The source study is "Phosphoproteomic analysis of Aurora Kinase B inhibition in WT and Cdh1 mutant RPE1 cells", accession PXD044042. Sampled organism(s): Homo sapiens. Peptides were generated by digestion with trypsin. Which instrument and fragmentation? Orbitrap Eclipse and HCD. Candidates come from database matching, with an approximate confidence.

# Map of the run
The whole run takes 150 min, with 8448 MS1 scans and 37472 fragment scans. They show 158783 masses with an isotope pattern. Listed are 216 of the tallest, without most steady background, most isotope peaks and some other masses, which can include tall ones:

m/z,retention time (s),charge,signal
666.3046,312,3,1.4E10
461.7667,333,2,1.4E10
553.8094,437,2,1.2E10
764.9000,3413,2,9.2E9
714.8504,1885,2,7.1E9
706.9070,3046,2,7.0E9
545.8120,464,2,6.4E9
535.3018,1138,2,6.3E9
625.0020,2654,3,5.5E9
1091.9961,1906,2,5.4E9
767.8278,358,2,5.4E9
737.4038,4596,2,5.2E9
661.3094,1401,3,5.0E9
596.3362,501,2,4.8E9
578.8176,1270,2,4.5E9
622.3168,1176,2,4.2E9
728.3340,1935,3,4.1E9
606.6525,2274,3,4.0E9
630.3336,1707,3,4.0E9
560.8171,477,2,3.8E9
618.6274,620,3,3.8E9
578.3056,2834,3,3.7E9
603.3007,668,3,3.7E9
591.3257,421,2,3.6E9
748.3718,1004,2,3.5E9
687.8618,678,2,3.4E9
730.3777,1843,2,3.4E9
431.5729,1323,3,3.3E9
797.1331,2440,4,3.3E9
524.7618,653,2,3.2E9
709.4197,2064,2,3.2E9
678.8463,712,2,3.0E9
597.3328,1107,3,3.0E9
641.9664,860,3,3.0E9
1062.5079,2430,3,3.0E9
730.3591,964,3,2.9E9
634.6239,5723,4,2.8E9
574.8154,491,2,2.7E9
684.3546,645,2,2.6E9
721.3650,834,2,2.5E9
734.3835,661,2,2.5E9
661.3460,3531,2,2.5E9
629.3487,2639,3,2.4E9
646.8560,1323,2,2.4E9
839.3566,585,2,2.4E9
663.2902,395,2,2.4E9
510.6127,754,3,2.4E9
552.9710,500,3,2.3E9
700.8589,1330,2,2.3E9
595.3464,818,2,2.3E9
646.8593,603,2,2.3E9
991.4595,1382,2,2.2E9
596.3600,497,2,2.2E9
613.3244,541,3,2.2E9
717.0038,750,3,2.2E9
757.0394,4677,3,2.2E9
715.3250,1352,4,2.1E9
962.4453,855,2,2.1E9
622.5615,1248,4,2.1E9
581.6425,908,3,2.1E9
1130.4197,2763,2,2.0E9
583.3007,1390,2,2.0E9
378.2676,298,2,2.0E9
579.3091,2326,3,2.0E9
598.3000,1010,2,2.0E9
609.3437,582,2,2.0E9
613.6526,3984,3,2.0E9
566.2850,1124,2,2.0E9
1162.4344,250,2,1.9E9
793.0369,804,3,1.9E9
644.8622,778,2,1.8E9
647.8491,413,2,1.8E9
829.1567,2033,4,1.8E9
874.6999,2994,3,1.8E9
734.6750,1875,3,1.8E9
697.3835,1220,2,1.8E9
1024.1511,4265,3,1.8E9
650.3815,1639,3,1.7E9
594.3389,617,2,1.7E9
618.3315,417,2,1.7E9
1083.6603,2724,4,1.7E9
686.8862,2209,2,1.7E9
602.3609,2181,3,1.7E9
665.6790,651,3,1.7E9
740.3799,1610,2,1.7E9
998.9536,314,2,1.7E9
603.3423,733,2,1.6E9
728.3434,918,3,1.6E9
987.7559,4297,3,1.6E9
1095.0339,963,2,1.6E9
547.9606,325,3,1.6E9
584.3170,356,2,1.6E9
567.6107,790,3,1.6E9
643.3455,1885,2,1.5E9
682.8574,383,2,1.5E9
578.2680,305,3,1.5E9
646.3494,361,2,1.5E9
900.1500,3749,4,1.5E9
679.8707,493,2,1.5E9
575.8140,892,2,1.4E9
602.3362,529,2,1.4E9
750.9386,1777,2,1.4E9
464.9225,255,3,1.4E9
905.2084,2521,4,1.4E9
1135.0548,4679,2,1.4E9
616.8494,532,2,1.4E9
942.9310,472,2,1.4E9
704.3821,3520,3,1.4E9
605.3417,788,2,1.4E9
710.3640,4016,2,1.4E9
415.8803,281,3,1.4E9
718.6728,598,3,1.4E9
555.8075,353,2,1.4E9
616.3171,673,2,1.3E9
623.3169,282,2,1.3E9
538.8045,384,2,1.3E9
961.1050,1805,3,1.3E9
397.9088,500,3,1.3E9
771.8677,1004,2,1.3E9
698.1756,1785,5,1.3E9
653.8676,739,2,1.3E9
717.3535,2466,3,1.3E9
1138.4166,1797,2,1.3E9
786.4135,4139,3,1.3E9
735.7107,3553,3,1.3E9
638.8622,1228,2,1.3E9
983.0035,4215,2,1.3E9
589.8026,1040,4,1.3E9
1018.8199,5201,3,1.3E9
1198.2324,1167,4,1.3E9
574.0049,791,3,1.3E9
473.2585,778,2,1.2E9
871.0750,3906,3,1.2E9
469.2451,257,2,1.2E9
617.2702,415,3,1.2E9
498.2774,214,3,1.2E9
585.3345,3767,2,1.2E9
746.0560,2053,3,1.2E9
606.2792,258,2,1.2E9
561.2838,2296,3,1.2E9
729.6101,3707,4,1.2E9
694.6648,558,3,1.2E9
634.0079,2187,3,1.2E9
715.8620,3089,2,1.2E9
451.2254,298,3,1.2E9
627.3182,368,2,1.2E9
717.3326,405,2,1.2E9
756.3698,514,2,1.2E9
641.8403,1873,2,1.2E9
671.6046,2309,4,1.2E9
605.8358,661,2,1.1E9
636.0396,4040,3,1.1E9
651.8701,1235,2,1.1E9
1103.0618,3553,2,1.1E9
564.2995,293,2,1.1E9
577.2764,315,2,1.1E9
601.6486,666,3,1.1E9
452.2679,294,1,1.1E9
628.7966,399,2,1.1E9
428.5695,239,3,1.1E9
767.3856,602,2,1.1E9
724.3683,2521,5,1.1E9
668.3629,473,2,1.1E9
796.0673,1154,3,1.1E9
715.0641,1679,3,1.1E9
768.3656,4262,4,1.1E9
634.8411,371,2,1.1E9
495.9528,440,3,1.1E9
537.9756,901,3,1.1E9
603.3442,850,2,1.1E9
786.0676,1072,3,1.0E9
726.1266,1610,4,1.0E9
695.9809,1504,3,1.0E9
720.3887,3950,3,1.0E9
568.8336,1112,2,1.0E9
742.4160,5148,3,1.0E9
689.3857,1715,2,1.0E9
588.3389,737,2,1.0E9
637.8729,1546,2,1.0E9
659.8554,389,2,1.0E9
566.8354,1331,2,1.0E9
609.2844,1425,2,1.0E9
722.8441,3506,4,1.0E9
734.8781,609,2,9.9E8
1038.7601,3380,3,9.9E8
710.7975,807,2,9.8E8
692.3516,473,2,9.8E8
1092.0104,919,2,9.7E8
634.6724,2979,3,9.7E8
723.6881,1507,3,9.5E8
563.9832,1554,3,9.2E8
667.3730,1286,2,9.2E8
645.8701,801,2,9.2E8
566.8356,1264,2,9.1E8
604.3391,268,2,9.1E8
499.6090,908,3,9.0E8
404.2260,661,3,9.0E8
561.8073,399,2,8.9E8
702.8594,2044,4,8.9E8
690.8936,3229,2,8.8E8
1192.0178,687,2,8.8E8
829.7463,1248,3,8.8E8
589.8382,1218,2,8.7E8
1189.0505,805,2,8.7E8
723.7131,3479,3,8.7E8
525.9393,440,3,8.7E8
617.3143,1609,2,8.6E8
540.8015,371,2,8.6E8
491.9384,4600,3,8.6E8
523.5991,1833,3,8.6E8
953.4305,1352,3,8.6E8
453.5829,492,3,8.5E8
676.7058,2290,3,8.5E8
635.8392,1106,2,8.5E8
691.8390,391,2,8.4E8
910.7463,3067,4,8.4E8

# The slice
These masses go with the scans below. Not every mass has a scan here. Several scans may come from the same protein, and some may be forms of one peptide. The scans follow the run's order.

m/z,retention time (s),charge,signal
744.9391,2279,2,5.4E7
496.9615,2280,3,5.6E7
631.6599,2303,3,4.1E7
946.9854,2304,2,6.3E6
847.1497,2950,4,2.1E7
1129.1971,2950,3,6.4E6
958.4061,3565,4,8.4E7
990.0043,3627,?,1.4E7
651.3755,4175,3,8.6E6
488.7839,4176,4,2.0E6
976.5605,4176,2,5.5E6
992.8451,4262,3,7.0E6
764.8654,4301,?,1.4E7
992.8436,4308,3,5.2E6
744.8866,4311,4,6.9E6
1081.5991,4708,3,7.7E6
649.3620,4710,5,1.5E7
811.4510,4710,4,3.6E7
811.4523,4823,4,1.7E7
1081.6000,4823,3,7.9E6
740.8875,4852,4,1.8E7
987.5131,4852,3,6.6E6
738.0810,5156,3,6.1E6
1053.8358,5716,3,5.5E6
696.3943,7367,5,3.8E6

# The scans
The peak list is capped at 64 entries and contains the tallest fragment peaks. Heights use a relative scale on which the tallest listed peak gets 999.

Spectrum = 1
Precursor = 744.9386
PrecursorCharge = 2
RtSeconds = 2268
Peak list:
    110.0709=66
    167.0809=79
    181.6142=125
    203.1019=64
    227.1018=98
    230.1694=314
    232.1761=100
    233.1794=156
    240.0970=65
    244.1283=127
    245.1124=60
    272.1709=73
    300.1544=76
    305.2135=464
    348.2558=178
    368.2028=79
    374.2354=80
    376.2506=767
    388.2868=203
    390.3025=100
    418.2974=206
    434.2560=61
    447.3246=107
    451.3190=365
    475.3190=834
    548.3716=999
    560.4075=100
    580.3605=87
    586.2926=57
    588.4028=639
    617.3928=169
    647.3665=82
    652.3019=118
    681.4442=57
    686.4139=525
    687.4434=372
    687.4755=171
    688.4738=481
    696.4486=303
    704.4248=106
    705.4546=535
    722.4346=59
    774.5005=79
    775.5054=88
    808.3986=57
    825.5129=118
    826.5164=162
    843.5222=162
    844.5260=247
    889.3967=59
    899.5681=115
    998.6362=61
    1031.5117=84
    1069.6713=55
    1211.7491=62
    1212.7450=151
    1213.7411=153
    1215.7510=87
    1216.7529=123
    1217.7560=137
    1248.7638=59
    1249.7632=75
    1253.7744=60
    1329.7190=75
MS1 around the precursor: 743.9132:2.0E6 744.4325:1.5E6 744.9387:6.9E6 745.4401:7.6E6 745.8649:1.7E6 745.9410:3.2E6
Match: [+304.2071]-AVIVSS[+79.9663]PK[+304.2071]
Estimated probability: 99%
Competing matches: -
Protein: Zinc finger protein 638 (ZNF638, Q14966)
Fragment matches: 305.2135 cleaved tag, 348.2558 a1, 376.2506 b1, 447.3246 a2, 451.3190 y1, 475.3190 b2, 548.3716 y2, 560.4075 a3, 588.4028 b3, 617.3928 y3-H3PO4, 687.4755 b4, 704.4248 y4-H3PO4, 774.5005 b5, 843.5222 b6-H3PO4

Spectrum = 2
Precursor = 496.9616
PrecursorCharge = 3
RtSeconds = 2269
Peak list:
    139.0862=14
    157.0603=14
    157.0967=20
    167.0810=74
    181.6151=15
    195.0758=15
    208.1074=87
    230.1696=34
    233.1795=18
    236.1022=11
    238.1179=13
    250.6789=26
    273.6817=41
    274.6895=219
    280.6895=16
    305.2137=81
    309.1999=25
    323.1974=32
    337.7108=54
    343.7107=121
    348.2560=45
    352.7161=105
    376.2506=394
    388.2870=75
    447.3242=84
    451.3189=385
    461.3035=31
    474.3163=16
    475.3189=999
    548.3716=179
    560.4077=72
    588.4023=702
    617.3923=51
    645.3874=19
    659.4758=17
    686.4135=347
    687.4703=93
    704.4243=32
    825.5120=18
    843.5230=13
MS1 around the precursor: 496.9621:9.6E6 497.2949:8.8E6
The same neutral mass as scan 1, at another charge and at about the same time. Recurring here: scan 1's b1, b2, b3, b4, y1 and y2.
Match: [+304.2071]-AVIVSS[+79.9663]PK[+304.2071]
Estimated probability: 95%
Competing matches: -
Protein: Zinc finger protein 638 (ZNF638, Q14966)
Fragment matches: 274.6895 y2++, 305.2137 cleaved tag, 309.1999 y3-H3PO4++, 348.2560 a1, 352.7161 y4-H3PO4++, 376.2506 b1, 447.3242 a2, 451.3189 y1, 475.3189 b2, 548.3716 y2, 560.4077 a3, 588.4023 b3, 617.3923 y3-H3PO4, 659.4758 a4, 687.4703 b4, 704.4243 y4-H3PO4, 843.5230 b6-H3PO4

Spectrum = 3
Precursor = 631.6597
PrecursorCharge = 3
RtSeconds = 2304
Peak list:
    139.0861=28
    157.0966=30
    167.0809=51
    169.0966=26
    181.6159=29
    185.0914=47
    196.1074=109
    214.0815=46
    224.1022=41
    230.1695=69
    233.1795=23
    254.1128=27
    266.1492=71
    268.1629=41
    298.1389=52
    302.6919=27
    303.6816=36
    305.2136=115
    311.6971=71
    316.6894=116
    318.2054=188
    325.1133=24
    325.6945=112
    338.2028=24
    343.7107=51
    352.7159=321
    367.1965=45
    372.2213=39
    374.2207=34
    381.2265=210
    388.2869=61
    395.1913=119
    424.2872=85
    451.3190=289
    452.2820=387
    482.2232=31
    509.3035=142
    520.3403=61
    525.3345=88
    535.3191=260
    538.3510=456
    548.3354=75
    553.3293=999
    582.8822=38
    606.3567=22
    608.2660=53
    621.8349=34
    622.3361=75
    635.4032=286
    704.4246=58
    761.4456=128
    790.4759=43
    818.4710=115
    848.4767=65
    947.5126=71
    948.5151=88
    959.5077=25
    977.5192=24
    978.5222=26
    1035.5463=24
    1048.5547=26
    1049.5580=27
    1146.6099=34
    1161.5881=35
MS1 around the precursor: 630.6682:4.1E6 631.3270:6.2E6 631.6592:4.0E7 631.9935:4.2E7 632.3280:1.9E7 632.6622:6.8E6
Match: [+304.2071]-FTPPAESGS[+79.9663]PSK[+304.2071]
Estimated probability: 99%
Competing matches: -
Protein: Ras-associated and pleckstrin homology domains-containing protein 1 (RAPH1, Q70E73)
Fragment matches: 157.0966 int PS-CO, 167.0809 int PS-H2O, 169.0966 int PA, 185.0914 int PS, 266.1492 int PPA, 298.1389 int PAE, 305.2136 cleaved tag, 318.2054 y3++, 352.7159 y4-H3PO4++, 367.1965 int TPPA, 381.2265 y5-H3PO4++, 395.1913 int PPAE, 424.2872 a1, 451.3190 y1, 452.2820 b1, 482.2232 int PPAES, 520.3403 y2-H2O, 525.3345 a2, 535.3191 b2-H2O, 538.3510 y2, 553.3293 b2, 621.8349 y10-H3PO4++, 635.4032 y3, 704.4246 y4-H3PO4, 761.4456 y5-H3PO4, 790.4759 a5, 818.4710 b5, 848.4767 y6-H3PO4, 947.5126 b6, 977.5192 y7-H3PO4, 978.5222 y7-H3PO4 M+1, 1048.5547 y8-H3PO4, 1049.5580 y8-H3PO4 M+1

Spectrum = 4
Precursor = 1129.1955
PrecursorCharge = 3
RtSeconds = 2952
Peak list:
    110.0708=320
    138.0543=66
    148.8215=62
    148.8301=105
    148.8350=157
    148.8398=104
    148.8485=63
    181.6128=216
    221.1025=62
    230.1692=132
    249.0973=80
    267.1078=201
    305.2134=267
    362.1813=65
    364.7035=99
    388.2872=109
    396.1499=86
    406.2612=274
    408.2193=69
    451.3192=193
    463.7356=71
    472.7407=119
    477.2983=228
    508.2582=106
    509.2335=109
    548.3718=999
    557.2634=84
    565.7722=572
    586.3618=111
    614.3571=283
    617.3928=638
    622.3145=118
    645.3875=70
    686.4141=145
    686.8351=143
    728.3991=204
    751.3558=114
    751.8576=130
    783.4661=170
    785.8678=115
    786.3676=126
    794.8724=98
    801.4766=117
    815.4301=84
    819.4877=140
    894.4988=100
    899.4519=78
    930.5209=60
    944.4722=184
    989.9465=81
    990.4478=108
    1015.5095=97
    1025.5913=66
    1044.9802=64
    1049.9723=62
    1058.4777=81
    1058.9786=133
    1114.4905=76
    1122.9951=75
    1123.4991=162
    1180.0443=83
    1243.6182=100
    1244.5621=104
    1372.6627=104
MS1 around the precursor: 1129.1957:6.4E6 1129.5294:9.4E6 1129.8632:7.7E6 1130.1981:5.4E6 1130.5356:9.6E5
Match: [+304.2071]-TAHNSEADLEESFNEHELEPSS[+79.9663]PK[+304.2071]
Estimated probability: 95%
Competing matches: -
Protein: PHD finger protein 6 (PHF6, Q8IWS0)
Fragment matches: 110.0708 Imm-H, 249.0973 int EH-H2O, 267.1078 int EH, 305.2134 cleaved tag, 364.7035 b4++, 396.1499 int EHE, 406.2612 b1, 408.2193 b5++, 451.3192 y1, 463.7356 b6-H2O++, 472.7407 b6++, 477.2983 b2, 508.2582 b7++, 509.2335 int EHEL, 548.3718 y2, 557.2634 b8-NH3++, 565.7722 b8++, 586.3618 a3, 614.3571 b3, 617.3928 y3-H3PO4, 622.3145 b9++, 686.8351 b10++, 728.3991 b4, 751.3558 b11++, 751.8576 b11++ M+1, 785.8678 b12-H2O++, 786.3676 b12-H2O++ M+1, 794.8724 b12++, 801.4766 y5-H3PO4, 815.4301 b5, 899.4519 y5, 930.5209 y6-H3PO4, 944.4722 b6, 989.9465 b15++, 990.4478 b15++ M+1, 1015.5095 b7, 1049.9723 b16-NH3++, 1058.4777 b16++, 1058.9786 b16++ M+1, 1114.4905 b17-NH3++, 1122.9951 b17++, 1123.4991 b17++ M+1, 1243.6182 b9, 1372.6627 b10

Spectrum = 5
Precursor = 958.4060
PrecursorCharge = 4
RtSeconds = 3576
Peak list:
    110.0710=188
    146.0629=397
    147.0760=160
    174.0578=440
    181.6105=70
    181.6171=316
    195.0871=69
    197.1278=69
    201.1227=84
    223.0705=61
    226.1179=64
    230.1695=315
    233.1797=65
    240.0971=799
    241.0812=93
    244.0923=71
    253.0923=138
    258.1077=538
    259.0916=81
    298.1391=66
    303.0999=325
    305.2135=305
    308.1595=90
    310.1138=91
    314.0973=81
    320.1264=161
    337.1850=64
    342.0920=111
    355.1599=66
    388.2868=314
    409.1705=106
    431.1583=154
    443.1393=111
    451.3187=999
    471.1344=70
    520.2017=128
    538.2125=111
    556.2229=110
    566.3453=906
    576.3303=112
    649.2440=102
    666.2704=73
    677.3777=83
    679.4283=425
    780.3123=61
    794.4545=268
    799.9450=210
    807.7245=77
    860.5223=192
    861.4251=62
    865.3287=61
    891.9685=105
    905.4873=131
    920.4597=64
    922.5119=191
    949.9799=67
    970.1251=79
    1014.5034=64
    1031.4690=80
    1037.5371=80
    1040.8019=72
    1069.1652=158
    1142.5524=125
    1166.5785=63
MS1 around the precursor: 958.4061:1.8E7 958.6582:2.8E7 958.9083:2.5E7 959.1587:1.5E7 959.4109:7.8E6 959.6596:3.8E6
Match: [+42.0106]-MEQLS[+79.9663]DEEIDHGAEEDS[+79.9663]DK[+304.2071]EDQDLDK[+304.2071]
Estimated probability: 99%
Competing matches: -
Protein: Ras-associated and pleckstrin homology domains-containing protein 1 (RAPH1, Q70E73)
Fragment matches: 110.0710 Imm-H, 146.0629 a1, 174.0578 b1, 195.0871 int HG, 240.0971 int EQ-H2O, 241.0812 int EE-H2O, 244.0923 int DQ, 253.0923 int DH, 258.1077 int EQ, 259.0916 int EE, 303.0999 b2, 305.2135 cleaved tag, 310.1138 int DHG, 431.1583 b3, 451.3187 y1, 566.3453 y2, 677.3777 int DK[+304.2071]E, 679.4283 y3, 794.4545 y4, 799.9450 y8++, 891.9685 y10-H3PO4++, 905.4873 y5-NH3, 922.5119 y5, 1037.5371 y6, 1142.5524 y15-H3PO4++, 1166.5785 y7

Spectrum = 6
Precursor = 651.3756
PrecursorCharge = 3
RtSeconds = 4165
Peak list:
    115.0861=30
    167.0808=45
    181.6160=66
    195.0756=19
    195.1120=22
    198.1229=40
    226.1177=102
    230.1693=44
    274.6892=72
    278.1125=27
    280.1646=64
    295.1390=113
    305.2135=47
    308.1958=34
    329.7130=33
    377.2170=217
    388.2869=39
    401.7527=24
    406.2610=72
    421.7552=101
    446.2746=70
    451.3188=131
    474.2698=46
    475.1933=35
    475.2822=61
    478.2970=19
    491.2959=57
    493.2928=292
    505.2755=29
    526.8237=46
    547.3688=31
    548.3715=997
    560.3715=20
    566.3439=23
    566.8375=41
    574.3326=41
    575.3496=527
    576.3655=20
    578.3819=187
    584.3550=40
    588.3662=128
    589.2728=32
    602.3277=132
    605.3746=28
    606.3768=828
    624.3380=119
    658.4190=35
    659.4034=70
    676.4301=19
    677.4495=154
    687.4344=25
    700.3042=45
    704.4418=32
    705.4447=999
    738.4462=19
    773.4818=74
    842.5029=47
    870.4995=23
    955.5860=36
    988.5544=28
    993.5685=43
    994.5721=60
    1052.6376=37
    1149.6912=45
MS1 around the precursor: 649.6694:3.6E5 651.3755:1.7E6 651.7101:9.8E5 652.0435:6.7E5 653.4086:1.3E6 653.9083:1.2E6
Match: [+304.2071]-TSLVPPLS[+79.9663]PQPK[+304.2071]
Estimated probability: 99%
Competing matches: -
Protein: Ras-associated and pleckstrin homology domains-containing protein 1 (RAPH1, Q70E73)
Fragment matches: 195.1120 int PP, 198.1229 int PQ-CO, 226.1177 int PQ, 274.6892 y2++, 305.2135 cleaved tag, 308.1958 int PPL, 406.2610 b1, 421.7552 y5-H3PO4++, 451.3188 y1, 475.1933 int PPLS[+79.9663], 475.2822 b2-H2O, 478.2970 y6-H3PO4++, 493.2928 b2, 526.8237 y7-H3PO4++, 548.3715 y2, 575.3496 y8-H3PO4++, 578.3819 a3, 588.3662 b3-H2O, 606.3768 b3, 624.3380 y8++, 658.4190 y3-H2O, 659.4034 y3-NH3, 676.4301 y3, 677.4495 a4, 687.4344 b4-H2O, 700.3042 int PPLS[+79.9663]PQ, 705.4447 b4, 773.4818 y4, 842.5029 y5-H3PO4, 955.5860 y6-H3PO4, 1052.6376 y7-H3PO4, 1149.6912 y8-H3PO4

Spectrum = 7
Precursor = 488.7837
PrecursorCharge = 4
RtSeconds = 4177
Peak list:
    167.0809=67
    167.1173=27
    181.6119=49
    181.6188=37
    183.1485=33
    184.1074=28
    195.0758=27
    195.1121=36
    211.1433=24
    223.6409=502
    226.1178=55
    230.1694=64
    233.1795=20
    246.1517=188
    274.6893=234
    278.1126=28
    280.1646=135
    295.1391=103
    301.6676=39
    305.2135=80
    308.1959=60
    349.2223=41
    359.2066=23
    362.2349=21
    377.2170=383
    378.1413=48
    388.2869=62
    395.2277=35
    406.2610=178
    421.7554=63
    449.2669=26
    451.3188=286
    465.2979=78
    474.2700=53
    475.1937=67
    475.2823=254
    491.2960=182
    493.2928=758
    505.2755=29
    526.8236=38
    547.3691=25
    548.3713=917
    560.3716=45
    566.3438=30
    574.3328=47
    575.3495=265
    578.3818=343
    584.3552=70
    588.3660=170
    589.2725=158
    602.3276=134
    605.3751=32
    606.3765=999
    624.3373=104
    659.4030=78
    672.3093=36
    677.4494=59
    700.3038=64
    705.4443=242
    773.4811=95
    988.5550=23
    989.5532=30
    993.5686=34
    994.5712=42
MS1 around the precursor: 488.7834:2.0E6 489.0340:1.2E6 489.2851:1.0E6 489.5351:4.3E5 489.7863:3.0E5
Same neutral mass as scan 6, at another charge and at about the same time. The peaks in common include scan 6's b2, b3, b4, y1, y2, y2++, y4 and y8++.
Match: [+304.2071]-TSLVPPLS[+79.9663]PQPK[+304.2071]
Estimated probability: 99%
Competing matches: -
Protein: Ras-associated and pleckstrin homology domains-containing protein 1 (RAPH1, Q70E73)
Fragment matches: 167.1173 int PP-CO, 183.1485 int PL-CO, 195.1121 int PP, 211.1433 int PL, 226.1178 int PQ, 274.6893 y2++, 305.2135 cleaved tag, 308.1959 int PPL, 378.1413 int PLS[+79.9663], 406.2610 b1, 421.7554 y5-H3PO4++, 451.3188 y1, 465.2979 a2, 475.1937 int PPLS[+79.9663], 475.2823 b2-H2O, 493.2928 b2, 526.8236 y7-H3PO4++, 548.3713 y2, 575.3495 y8-H3PO4++, 578.3818 a3, 588.3660 b3-H2O, 606.3765 b3, 624.3373 y8++, 659.4030 y3-NH3, 677.4494 a4, 700.3038 int PPLS[+79.9663]PQ, 705.4443 b4, 773.4811 y4

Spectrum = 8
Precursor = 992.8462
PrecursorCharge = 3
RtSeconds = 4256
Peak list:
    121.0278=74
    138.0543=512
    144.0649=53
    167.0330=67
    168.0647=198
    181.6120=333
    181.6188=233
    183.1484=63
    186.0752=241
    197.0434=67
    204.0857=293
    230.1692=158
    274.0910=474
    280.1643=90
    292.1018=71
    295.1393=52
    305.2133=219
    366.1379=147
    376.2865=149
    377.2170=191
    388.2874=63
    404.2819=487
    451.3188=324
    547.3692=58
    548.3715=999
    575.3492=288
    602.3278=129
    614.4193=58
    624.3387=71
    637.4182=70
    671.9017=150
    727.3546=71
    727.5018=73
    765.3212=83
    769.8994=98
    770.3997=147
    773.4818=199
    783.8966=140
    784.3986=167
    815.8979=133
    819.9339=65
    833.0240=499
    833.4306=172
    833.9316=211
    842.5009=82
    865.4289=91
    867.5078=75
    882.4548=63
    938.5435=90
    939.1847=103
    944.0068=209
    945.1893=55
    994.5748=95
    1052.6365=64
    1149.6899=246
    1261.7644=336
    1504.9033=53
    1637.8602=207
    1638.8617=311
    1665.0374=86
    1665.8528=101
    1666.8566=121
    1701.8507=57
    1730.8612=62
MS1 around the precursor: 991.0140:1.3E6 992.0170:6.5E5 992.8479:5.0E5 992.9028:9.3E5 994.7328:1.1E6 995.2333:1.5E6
Match: [+304.2071]-M[+15.9949]ESMNRPYTSLVPPLS[+79.9663]PQPK[+304.2071]
Estimated probability: 45%
Competing matches: [+304.2071]-MESM[+15.9949]NRPYTSLVPPLS[+79.9663]PQPK[+304.2071] (confidence 40%)
Protein: Ras-associated and pleckstrin homology domains-containing protein 1 (RAPH1, Q70E73)
Fragment matches for the leading candidate: 305.2133 cleaved tag, 451.3188 y1, 548.3715 y2, 575.3492 y8-H3PO4++, 624.3387 y8++, 770.3997 y17+++, 773.4818 y4, 815.8979 b11++, 842.5009 y5-H3PO4, 865.4289 b12++, 1052.6365 y7-H3PO4, 1149.6899 y8-H3PO4, 1665.8528 b12-CH4SO, 1666.8566 b12-CH4SO M+1

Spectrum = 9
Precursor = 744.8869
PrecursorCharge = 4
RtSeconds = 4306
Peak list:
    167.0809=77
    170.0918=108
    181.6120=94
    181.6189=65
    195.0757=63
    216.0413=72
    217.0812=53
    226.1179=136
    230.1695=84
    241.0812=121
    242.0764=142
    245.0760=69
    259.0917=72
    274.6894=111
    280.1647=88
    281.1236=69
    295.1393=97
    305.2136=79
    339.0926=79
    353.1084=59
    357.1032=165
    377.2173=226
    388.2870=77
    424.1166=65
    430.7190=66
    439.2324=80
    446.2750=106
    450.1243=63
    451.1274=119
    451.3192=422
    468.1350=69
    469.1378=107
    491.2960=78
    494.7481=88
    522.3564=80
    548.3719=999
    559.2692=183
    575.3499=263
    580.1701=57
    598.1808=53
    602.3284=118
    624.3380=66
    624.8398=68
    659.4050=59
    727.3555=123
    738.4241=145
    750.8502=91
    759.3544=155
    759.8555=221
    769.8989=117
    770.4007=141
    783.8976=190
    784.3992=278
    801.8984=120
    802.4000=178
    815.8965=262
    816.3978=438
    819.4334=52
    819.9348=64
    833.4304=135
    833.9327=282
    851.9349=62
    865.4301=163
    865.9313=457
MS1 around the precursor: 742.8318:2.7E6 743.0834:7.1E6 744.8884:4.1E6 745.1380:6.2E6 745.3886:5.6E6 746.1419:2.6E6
Against scan 7, the neutral mass is about 1024.41 Da heavier. Shared peaks include scan 7's y1, y2, y2++ and y8++.
Match: [+304.2071]-M[+15.9949]ESMNRPYTSLVPPLS[+79.9663]PQPK[+304.2071]
Estimated probability: 55%
Competing matches: [+304.2071]-MESM[+15.9949]NRPYTSLVPPLS[+79.9663]PQPK[+304.2071] (confidence 35%)
Protein: Ras-associated and pleckstrin homology domains-containing protein 1 (RAPH1, Q70E73)
Fragment matches for the leading candidate: 274.6894 y2++, 305.2136 cleaved tag, 451.3192 y1, 548.3719 y2, 575.3499 y8-H3PO4++, 624.3380 y8++, 624.8398 y8++ M+1, 659.4050 y3-NH3, 759.3544 b10++, 759.8555 b10++ M+1, 770.4007 y17+++, 815.8965 b11++, 816.3978 b11++ M+1, 865.4301 b12++

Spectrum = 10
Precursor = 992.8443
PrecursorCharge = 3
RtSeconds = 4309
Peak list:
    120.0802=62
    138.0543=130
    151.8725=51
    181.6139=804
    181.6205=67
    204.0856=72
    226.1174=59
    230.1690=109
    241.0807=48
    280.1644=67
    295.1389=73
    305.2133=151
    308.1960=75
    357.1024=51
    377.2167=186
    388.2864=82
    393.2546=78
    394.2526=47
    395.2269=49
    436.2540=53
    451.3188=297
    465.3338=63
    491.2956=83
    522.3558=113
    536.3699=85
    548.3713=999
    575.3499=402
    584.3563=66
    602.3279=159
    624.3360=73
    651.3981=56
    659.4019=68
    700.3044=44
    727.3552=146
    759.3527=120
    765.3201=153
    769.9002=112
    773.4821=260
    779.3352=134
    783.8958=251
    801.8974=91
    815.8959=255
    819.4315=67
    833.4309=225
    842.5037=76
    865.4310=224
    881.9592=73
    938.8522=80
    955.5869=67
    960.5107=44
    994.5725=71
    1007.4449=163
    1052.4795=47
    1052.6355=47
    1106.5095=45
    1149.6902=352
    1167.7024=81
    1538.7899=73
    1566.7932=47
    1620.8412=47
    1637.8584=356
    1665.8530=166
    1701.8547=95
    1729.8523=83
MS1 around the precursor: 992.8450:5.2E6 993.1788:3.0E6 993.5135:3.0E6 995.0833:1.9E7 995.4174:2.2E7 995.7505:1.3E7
Against scan 7, the neutral mass is about 1024.41 Da heavier. Shared peaks include scan 7's y1, y2, y4 and y8++. Shifted by that mass: scan 7's b4 to 1729.8523 (b12 here).
Match: [+304.2071]-MESM[+15.9949]NRPYTSLVPPLS[+79.9663]PQPK[+304.2071]
Estimated probability: 95%
Competing matches: -
Protein: Ras-associated and pleckstrin homology domains-containing protein 1 (RAPH1, Q70E73)
Fragment matches: 305.2133 cleaved tag, 308.1960 int PPL, 436.2540 b1, 451.3188 y1, 548.3713 y2, 575.3499 y8-H3PO4++, 624.3360 y8++, 659.4019 y3-NH3, 700.3044 int PPLS[+79.9663]PQ, 759.3527 b10++, 773.4821 y4, 815.8959 b11++, 842.5037 y5-H3PO4, 865.4310 b12++, 955.5869 y6-H3PO4, 1052.4795 b6-NH3, 1052.6355 y7-H3PO4, 1149.6902 y8-H3PO4, 1566.7932 b11-CH4SO, 1665.8530 b12-CH4SO, 1701.8547 a12, 1729.8523 b12

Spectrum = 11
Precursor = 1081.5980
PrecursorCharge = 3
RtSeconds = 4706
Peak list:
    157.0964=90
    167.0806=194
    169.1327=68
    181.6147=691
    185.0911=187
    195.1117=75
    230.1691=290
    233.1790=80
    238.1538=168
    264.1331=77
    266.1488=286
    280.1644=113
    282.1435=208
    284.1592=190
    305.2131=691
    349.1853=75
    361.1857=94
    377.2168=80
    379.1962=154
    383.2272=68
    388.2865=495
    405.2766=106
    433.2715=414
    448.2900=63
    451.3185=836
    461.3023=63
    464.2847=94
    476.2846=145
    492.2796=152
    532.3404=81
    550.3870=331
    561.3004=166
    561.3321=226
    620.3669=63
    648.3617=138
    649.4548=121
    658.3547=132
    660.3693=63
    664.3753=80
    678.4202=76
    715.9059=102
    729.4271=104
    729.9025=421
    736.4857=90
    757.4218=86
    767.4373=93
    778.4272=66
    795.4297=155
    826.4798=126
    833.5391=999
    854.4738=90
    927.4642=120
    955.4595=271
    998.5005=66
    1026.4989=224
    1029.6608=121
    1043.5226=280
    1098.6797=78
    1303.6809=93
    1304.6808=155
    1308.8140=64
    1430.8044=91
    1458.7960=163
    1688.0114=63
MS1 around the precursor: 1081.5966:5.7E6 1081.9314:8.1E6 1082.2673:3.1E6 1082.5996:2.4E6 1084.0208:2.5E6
Match: [+304.2071]-QQSFC[+57.0215]AK[+304.2071]PPPSPLS[+79.9663]PVPSVVK[+304.2071]
Estimated probability: 90%
Competing matches: [+304.2071]-QQSFC[+57.0215]AK[+304.2071]PPPS[+79.9663]PLSPVPSVVK[+304.2071] (confidence 5%)
Protein: Ras-associated and pleckstrin homology domains-containing protein 1 (RAPH1, Q70E73)
Fragment matches for the leading candidate: 157.0964 int PS-CO, 167.0806 int PS-H2O, 185.0911 int PS, 195.1117 int PP, 264.1331 int PPS-H2O, 266.1488 int VPS-H2O, 282.1435 int PPS, 284.1592 int VPS, 305.2131 cleaved tag, 379.1962 int PPPS, 383.2272 int VPSV, 405.2766 a1, 433.2715 b1, 451.3185 y1, 492.2796 int PPSPL, 550.3870 y2, 561.3321 b2, 620.3669 a3, 648.3617 b3, 649.4548 y3, 664.3753 int C[+57.0215]AK[+304.2071], 729.9025 b7++, 736.4857 y4, 767.4373 a4, 778.4272 b8++, 795.4297 b4, 833.5391 y5, 927.4642 a5, 955.4595 b5, 998.5005 a6, 1026.4989 b6, 1029.6608 y7, 1098.6797 y8-H3PO4, 1308.8140 y10-H3PO4, 1430.8044 a7, 1458.7960 b7

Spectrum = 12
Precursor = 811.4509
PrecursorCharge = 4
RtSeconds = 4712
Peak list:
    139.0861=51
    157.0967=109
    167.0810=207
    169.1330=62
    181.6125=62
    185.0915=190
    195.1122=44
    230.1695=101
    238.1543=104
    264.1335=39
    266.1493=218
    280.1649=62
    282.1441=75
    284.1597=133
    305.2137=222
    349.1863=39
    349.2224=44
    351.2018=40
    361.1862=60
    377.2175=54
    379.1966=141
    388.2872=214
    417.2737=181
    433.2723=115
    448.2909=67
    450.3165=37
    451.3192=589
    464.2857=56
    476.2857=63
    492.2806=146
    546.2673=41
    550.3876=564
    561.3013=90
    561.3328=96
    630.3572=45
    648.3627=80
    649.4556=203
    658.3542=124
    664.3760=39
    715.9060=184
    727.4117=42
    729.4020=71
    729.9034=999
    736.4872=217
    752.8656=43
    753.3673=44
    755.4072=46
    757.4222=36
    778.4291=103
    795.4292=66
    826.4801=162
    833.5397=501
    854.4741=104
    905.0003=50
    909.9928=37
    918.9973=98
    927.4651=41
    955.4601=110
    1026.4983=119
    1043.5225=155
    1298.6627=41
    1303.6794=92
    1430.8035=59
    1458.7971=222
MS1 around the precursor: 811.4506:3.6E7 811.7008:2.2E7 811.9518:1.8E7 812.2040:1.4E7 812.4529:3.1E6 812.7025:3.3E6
The same neutral mass as scan 11, at another charge and at about the same time. Recurring here: that scan's b7, b7++, b8++, y1, y2, y3, y4 and y5.
Match: [+304.2071]-QQSFC[+57.0215]AK[+304.2071]PPPSPLS[+79.9663]PVPSVVK[+304.2071]
Estimated probability: 70%
Competing matches: [+304.2071]-QQSFC[+57.0215]AK[+304.2071]PPPS[+79.9663]PLSPVPSVVK[+304.2071] (confidence 25%)
Protein: Ras-associated and pleckstrin homology domains-containing protein 1 (RAPH1, Q70E73)
Fragment matches for the leading candidate: 157.0967 int PS-CO, 167.0810 int PS-H2O, 185.0915 int PS, 195.1122 int PP, 264.1335 int PPS-H2O, 266.1493 int VPS-H2O, 282.1441 int PPS, 284.1597 int VPS, 305.2137 cleaved tag, 379.1966 int PPPS, 417.2737 y5++, 433.2723 b1, 451.3192 y1, 492.2806 int PPSPL, 550.3876 y2, 561.3328 b2, 630.3572 b3-H2O, 648.3627 b3, 649.4556 y3, 664.3760 int C[+57.0215]AK[+304.2071], 729.9034 b7++, 736.4872 y4, 778.4291 b8++, 795.4292 b4, 833.5397 y5, 909.9928 b11-H2O++, 918.9973 b11++, 927.4651 a5, 955.4601 b5, 1026.4983 b6, 1430.8035 a7, 1458.7971 b7

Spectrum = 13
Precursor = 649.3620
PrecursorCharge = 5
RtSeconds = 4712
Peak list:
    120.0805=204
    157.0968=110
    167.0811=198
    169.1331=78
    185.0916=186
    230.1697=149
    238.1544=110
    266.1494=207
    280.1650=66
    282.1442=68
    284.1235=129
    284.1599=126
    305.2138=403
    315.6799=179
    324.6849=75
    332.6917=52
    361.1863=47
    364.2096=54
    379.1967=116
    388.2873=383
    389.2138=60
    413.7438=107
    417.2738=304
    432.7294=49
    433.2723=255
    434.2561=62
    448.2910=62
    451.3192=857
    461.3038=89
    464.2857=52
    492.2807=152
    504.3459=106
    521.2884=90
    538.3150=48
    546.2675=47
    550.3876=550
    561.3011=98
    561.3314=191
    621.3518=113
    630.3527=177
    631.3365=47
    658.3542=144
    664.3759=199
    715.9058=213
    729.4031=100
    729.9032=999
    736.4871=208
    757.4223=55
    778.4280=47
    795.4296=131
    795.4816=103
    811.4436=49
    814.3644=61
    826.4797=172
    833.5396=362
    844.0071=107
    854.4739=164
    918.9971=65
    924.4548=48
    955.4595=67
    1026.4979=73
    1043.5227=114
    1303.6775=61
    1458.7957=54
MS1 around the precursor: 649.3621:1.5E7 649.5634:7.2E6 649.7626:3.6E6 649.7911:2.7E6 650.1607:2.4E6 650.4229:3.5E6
Same neutral mass as scan 11, at another charge and at about the same time. Shared peaks include scan 11's b6, b7, b7++, b8++, y1, y2, y4 and y5.
Match: [+304.2071]-QQSFC[+57.0215]AK[+304.2071]PPPSPLS[+79.9663]PVPSVVK[+304.2071]
Estimated probability: 85%
Competing matches: [+304.2071]-QQSFC[+57.0215]AK[+304.2071]PPPS[+79.9663]PLSPVPSVVK[+304.2071] (confidence 10%)
Protein: Ras-associated and pleckstrin homology domains-containing protein 1 (RAPH1, Q70E73)
Fragment matches for the leading candidate: 120.0805 Imm-F, 157.0968 int PS-CO, 167.0811 int PS-H2O, 185.0916 int PS, 266.1494 int VPS-H2O, 282.1442 int PPS, 284.1599 int VPS, 305.2138 cleaved tag, 379.1967 int PPPS, 417.2738 y5++, 433.2723 b1, 451.3192 y1, 492.2807 int PPSPL, 504.3459 int AK[+304.2071], 550.3876 y2, 561.3314 b2, 630.3527 b3-H2O, 631.3365 b3-NH3, 664.3759 int C[+57.0215]AK[+304.2071], 729.9032 b7++, 736.4871 y4, 778.4280 b8++, 795.4296 b4, 795.4816 y13-H3PO4++, 811.4436 int FC[+57.0215]AK[+304.2071], 833.5396 y5, 844.0071 y14-H3PO4++, 918.9971 b11++, 955.4595 b5, 1026.4979 b6, 1458.7957 b7

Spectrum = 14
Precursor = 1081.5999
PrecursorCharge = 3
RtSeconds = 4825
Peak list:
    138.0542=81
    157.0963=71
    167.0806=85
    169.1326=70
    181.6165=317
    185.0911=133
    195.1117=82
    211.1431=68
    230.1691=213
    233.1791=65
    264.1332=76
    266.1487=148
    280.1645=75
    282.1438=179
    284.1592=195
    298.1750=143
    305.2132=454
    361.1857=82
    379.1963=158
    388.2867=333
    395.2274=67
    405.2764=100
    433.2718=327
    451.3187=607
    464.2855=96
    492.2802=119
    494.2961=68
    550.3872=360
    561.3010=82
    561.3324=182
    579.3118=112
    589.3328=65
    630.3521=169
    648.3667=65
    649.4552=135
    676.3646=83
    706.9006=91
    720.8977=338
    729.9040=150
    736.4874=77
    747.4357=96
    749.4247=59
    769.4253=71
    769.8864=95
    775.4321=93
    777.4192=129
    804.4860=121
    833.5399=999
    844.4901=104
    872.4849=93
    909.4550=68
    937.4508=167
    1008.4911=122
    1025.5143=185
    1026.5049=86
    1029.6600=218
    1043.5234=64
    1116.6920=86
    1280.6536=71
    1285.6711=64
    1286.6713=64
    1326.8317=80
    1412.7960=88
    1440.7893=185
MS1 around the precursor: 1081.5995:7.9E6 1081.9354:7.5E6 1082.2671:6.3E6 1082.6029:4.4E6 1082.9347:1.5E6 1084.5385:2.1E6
The same neutral mass as scan 13, at another charge, but 2 min later. A modification may sit on another residue here, which would move the fragments between the two sites. The peaks in common include that scan's b1, b2, y1, y2, y4 and y5.
Match: [+304.2071]-QQS[+79.9663]FC[+57.0215]AK[+304.2071]PPPSPLSPVPSVVK[+304.2071]
Estimated probability: 99%
Competing matches: -
Protein: Ras-associated and pleckstrin homology domains-containing protein 1 (RAPH1, Q70E73)
Fragment matches: 157.0963 int PS-CO, 167.0806 int PS-H2O, 185.0911 int PS, 195.1117 int PP, 211.1431 int PL, 264.1332 int PPS-H2O, 266.1487 int SPV-H2O, 280.1645 int SPL-H2O, 282.1438 int PPS, 284.1592 int SPV, 298.1750 int SPL, 305.2132 cleaved tag, 379.1963 int PPPS, 395.2274 int PSPL, 405.2764 a1, 433.2718 b1, 451.3187 y1, 492.2802 int PPSPL, 494.2961 int PLSPV, 550.3872 y2, 561.3324 b2, 579.3118 int PPSPLS, 589.3328 int PPPSPL, 630.3521 b3-H3PO4, 649.4552 y3, 720.8977 b7-H3PO4++, 736.4874 y4, 769.4253 b8-H3PO4++, 769.8864 b7++, 777.4192 b4-H3PO4, 804.4860 y13++, 833.5399 y5, 937.4508 b5-H3PO4, 1008.4911 b6-H3PO4, 1029.6600 y7, 1116.6920 y8, 1326.8317 y10, 1440.7893 b7-H3PO4

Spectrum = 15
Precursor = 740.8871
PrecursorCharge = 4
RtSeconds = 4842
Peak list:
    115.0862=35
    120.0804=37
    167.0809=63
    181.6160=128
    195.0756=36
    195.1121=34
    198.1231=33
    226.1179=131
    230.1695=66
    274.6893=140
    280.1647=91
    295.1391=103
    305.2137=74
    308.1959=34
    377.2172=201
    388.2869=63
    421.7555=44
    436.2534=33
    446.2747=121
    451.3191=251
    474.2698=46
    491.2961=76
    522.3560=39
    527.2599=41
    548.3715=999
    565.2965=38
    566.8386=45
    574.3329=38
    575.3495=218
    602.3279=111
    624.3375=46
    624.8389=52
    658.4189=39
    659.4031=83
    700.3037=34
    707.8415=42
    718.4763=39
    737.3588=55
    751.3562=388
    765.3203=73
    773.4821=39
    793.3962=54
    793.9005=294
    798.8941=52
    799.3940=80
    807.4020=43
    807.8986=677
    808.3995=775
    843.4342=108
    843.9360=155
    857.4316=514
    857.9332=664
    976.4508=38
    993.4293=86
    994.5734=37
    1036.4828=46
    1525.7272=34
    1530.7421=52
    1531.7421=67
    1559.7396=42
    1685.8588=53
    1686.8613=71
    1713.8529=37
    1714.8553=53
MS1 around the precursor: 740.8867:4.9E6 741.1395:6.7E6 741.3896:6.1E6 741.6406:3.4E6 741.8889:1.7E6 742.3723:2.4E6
Compared with scan 10, this peptide measures about 15.99 Da lighter. Recurring here: that scan's b1, y1, y2, y4 and y8++. Moved by the same mass, divided by the ion's charge: scan 10's b10++ to 751.3562, b11++ to 807.8986, b12 to 1713.8529, b12++ to 857.4316.
Match: [+304.2071]-MESMNRPYTSLVPPLS[+79.9663]PQPK[+304.2071]
Estimated probability: 99%
Competing matches: -
Protein: Ras-associated and pleckstrin homology domains-containing protein 1 (RAPH1, Q70E73)
Fragment matches: 195.1121 int PP, 198.1231 int PQ-CO, 226.1179 int PQ, 274.6893 y2++, 305.2137 cleaved tag, 308.1959 int PPL, 421.7555 y5-H3PO4++, 436.2534 b1, 451.3191 y1, 527.2599 b6++, 548.3715 y2, 565.2965 b2, 575.3495 y8-H3PO4++, 624.3375 y8++, 624.8389 y8++ M+1, 658.4189 y3-H2O, 659.4031 y3-NH3, 700.3037 int PPLS[+79.9663]PQ, 707.8415 b9++, 751.3562 b10++, 773.4821 y4, 798.8941 b11-H2O++, 799.3940 b11-H2O++ M+1, 807.8986 b11++, 808.3995 b11++ M+1, 857.4316 b12++, 857.9332 b12++ M+1, 1036.4828 b6-NH3, 1685.8588 a12, 1686.8613 a12 M+1, 1713.8529 b12, 1714.8553 b12 M+1

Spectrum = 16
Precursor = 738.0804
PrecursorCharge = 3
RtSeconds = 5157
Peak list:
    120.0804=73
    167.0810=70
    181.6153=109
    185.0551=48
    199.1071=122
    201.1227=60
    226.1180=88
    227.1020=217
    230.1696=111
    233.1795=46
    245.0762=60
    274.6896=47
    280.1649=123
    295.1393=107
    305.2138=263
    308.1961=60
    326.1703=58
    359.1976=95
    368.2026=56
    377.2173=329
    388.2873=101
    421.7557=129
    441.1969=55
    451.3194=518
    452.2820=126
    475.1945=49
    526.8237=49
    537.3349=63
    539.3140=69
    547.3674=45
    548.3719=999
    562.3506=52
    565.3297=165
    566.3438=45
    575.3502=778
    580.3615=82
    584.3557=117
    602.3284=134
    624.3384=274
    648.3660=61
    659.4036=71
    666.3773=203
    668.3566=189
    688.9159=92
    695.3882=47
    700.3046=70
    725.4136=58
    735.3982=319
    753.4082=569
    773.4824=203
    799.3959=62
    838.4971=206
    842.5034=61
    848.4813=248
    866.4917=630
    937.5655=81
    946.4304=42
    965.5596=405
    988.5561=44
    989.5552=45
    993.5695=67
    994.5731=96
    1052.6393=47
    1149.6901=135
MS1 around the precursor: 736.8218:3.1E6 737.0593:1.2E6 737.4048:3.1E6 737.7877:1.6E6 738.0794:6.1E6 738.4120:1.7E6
Compared with scan 7, the neutral mass is about 260.11 Da heavier. The peaks in common include scan 7's y1, y2, y2++, y4 and y8++. Shifted by that mass: scan 7's b1 to 666.3773 (b3 here), b2 to 753.4082 (b4 here), b3 to 866.4917 (b5 here), b4 to 965.5596 (b6 here).
Match: [+304.2071]-PYTSLVPPLS[+79.9663]PQPK[+304.2071]
Estimated probability: 99%
Competing matches: -
Protein: Ras-associated and pleckstrin homology domains-containing protein 1 (RAPH1, Q70E73)
Fragment matches: 201.1227 int SL, 226.1180 int PQ, 274.6896 y2++, 305.2138 cleaved tag, 308.1961 int PPL, 421.7557 y5-H3PO4++, 451.3194 y1, 475.1945 int PPLS[+79.9663], 526.8237 y7-H3PO4++, 537.3349 a2, 548.3719 y2, 565.3297 b2, 575.3502 y8-H3PO4++, 624.3384 y8++, 648.3660 b3-H2O, 659.4036 y3-NH3, 666.3773 b3, 700.3046 int PPLS[+79.9663]PQ, 725.4136 a4, 735.3982 b4-H2O, 753.4082 b4, 773.4824 y4, 838.4971 a5, 842.5034 y5-H3PO4, 848.4813 b5-H2O, 866.4917 b5, 937.5655 a6, 965.5596 b6, 1052.6393 y7-H3PO4, 1149.6901 y8-H3PO4

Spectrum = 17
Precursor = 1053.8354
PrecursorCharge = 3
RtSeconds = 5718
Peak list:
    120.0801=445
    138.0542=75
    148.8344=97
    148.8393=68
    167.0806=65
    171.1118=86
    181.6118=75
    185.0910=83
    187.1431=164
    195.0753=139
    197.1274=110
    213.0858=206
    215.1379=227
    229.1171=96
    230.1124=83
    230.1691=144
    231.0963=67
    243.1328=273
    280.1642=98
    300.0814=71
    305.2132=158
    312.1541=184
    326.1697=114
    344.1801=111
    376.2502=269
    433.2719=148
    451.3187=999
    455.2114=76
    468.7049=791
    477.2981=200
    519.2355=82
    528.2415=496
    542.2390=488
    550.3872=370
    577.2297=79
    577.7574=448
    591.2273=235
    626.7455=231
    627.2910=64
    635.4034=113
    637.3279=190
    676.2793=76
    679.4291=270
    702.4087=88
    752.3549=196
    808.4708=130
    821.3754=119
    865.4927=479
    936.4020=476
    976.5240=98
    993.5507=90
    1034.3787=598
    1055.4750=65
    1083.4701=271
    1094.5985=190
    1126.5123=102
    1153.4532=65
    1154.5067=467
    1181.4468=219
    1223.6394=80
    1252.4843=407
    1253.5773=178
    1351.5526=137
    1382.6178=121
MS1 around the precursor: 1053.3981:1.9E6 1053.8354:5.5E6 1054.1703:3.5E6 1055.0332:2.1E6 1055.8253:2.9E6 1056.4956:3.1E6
Match: [+304.2071]-ATC[+57.0215]DS[+79.9663]DFAVETLELETQGEEVK[+304.2071]
Estimated probability: 99%
Competing matches: -
Protein: Zinc finger protein 638 (ZNF638, Q14966)
Fragment matches: 120.0801 Imm-F, 171.1118 int AV, 187.1431 int TL-CO, 197.1274 int TL-H2O, 213.0858 int ET-H2O, 215.1379 int TL, 229.1171 int VE, 230.1124 int TQ, 231.0963 int ET, 243.1328 int LE, 305.2132 cleaved tag, 326.1697 int ETL-H2O, 344.1801 int ETL, 376.2502 b1, 451.3187 y1, 477.2981 b2, 550.3872 y2, 637.3279 b3, 679.4291 y3, 752.3549 b4, 808.4708 y4, 821.3754 b5-H3PO4, 865.4927 y5, 936.4020 b6-H3PO4, 976.5240 y6-NH3, 993.5507 y6, 1034.3787 b6, 1083.4701 b7-H3PO4, 1094.5985 y7, 1153.4532 a7, 1154.5067 b8-H3PO4, 1181.4468 b7, 1223.6394 y8, 1252.4843 b8, 1253.5773 b9-H3PO4, 1351.5526 b9, 1382.6178 b10-H3PO4

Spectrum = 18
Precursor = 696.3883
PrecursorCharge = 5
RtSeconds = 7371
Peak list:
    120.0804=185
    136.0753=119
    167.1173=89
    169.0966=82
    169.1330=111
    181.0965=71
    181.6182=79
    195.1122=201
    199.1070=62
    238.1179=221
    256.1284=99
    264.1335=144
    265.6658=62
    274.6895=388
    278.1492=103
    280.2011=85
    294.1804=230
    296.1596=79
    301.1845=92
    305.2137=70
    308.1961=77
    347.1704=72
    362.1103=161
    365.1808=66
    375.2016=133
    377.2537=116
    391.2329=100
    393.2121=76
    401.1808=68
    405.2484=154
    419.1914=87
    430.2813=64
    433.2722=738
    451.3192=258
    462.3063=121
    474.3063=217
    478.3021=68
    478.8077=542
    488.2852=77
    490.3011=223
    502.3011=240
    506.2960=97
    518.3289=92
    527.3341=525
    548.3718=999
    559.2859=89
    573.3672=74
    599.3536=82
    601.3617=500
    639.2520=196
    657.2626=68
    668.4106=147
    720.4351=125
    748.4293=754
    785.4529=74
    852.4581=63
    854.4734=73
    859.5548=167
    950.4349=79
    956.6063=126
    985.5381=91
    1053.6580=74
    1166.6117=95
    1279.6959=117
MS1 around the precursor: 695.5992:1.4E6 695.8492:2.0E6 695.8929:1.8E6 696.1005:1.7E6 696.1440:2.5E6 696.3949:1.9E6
Match: [+304.2071]-QPAFPASYIPPS[+79.9663]PPTPPVPVPPPTLPK[+304.2071]
Estimated probability: 55%
Competing matches: [+304.2071]-QPAFPASYIPPSPPT[+79.9663]PPVPVPPPTLPK[+304.2071] (confidence 30%); other (confidence 15%)
Protein: Ras-associated and pleckstrin homology domains-containing protein 1 (RAPH1, Q70E73)
Fragment matches for the leading candidate: 120.0804 Imm-F, 136.0753 Imm-Y, 167.1173 int PP-CO, 169.0966 int PA, 181.0965 int PT-H2O, 195.1122 int PP, 199.1070 int PT, 238.1179 int PAS-H2O, 256.1284 int PAS, 274.6895 y2++, 278.1492 int PPT-H2O, 294.1804 int PPV, 296.1596 int PPT, 305.2137 cleaved tag, 308.1961 int IPP, 362.1103 int PPS[+79.9663], 391.2329 int PPVP, 393.2121 int PPTP, 419.1914 int PASY, 430.2813 y5++, 433.2722 b1, 451.3192 y1, 478.8077 y6++, 488.2852 int PVPPP, 490.3011 int PPVPV, 506.2960 int PPPTL, 518.3289 y7-H2O++, 527.3341 y7++, 548.3718 y2, 573.3672 a3, 601.3617 b3, 657.2626 int PPS[+79.9663]PPT, 720.4351 a4, 748.4293 b4, 859.5548 y5, 956.6063 y6, 985.5381 b7-H2O, 1053.6580 y7, 1166.6117 b8, 1279.6959 b9

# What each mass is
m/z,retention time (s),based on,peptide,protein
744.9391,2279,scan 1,[+304.2071]-AVIVSS[+79.9663]PK[+304.2071],ZNF638
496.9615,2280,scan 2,[+304.2071]-AVIVSS[+79.9663]PK[+304.2071],ZNF638
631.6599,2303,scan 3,[+304.2071]-FTPPAESGS[+79.9663]PSK[+304.2071],RAPH1
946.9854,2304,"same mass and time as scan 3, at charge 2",[+304.2071]-FTPPAESGS[+79.9663]PSK[+304.2071],RAPH1
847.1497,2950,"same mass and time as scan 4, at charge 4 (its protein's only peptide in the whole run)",[+304.2071]-TAHNSEADLEESFNEHELEPSS[+79.9663]PK[+304.2071],PHF6 (rests on one peptide)
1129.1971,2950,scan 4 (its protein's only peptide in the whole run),[+304.2071]-TAHNSEADLEESFNEHELEPSS[+79.9663]PK[+304.2071],PHF6 (rests on one peptide)
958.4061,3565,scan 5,[+42.0106]-MEQLS[+79.9663]DEEIDHGAEEDS[+79.9663]DK[+304.2071]EDQDLDK[+304.2071],RAPH1
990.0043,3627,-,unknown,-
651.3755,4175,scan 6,[+304.2071]-TSLVPPLS[+79.9663]PQPK[+304.2071],RAPH1
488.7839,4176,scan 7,[+304.2071]-TSLVPPLS[+79.9663]PQPK[+304.2071],RAPH1
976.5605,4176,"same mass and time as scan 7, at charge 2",[+304.2071]-TSLVPPLS[+79.9663]PQPK[+304.2071],RAPH1
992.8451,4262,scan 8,[+304.2071]-M[+15.9949]ESMNRPYTSLVPPLS[+79.9663]PQPK[+304.2071] (site uncertain),RAPH1
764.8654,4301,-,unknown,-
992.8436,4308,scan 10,[+304.2071]-MESM[+15.9949]NRPYTSLVPPLS[+79.9663]PQPK[+304.2071],RAPH1
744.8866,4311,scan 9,[+304.2071]-M[+15.9949]ESMNRPYTSLVPPLS[+79.9663]PQPK[+304.2071] (site uncertain),RAPH1
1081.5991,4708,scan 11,[+304.2071]-QQSFC[+57.0215]AK[+304.2071]PPPSPLS[+79.9663]PVPSVVK[+304.2071] (site uncertain),RAPH1
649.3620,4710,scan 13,[+304.2071]-QQSFC[+57.0215]AK[+304.2071]PPPSPLS[+79.9663]PVPSVVK[+304.2071] (site uncertain),RAPH1
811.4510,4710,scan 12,[+304.2071]-QQSFC[+57.0215]AK[+304.2071]PPPSPLS[+79.9663]PVPSVVK[+304.2071] (site uncertain),RAPH1
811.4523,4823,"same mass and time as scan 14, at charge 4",[+304.2071]-QQS[+79.9663]FC[+57.0215]AK[+304.2071]PPPSPLSPVPSVVK[+304.2071],RAPH1
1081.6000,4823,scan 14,[+304.2071]-QQS[+79.9663]FC[+57.0215]AK[+304.2071]PPPSPLSPVPSVVK[+304.2071],RAPH1
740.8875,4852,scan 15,[+304.2071]-MESMNRPYTSLVPPLS[+79.9663]PQPK[+304.2071],RAPH1
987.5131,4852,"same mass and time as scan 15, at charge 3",[+304.2071]-MESMNRPYTSLVPPLS[+79.9663]PQPK[+304.2071],RAPH1
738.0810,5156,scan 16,[+304.2071]-PYTSLVPPLS[+79.9663]PQPK[+304.2071],RAPH1
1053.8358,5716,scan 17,[+304.2071]-ATC[+57.0215]DS[+79.9663]DFAVETLELETQGEEVK[+304.2071],ZNF638
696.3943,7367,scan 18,[+304.2071]-QPAFPASYIPPS[+79.9663]PPTPPVPVPPPTLPK[+304.2071] (site uncertain),RAPH1

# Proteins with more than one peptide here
- Scans 1, 2 and 17: 2 peptides of Zinc finger protein 638 (ZNF638, Q14966). These scans cover residues 1154-1175 and 1396-1403 of its 1978 residues.
- Scans 3, 5, 6, 7, 8, 9, 10, 11, 12, 13, 14, 15, 16 and 18: 7 peptides of Ras-associated and pleckstrin homology domains-containing protein 1 (RAPH1, Q70E73). These scans cover residues 1-26, 595-614, 816-863 and 1004-1015 of its 1250 residues.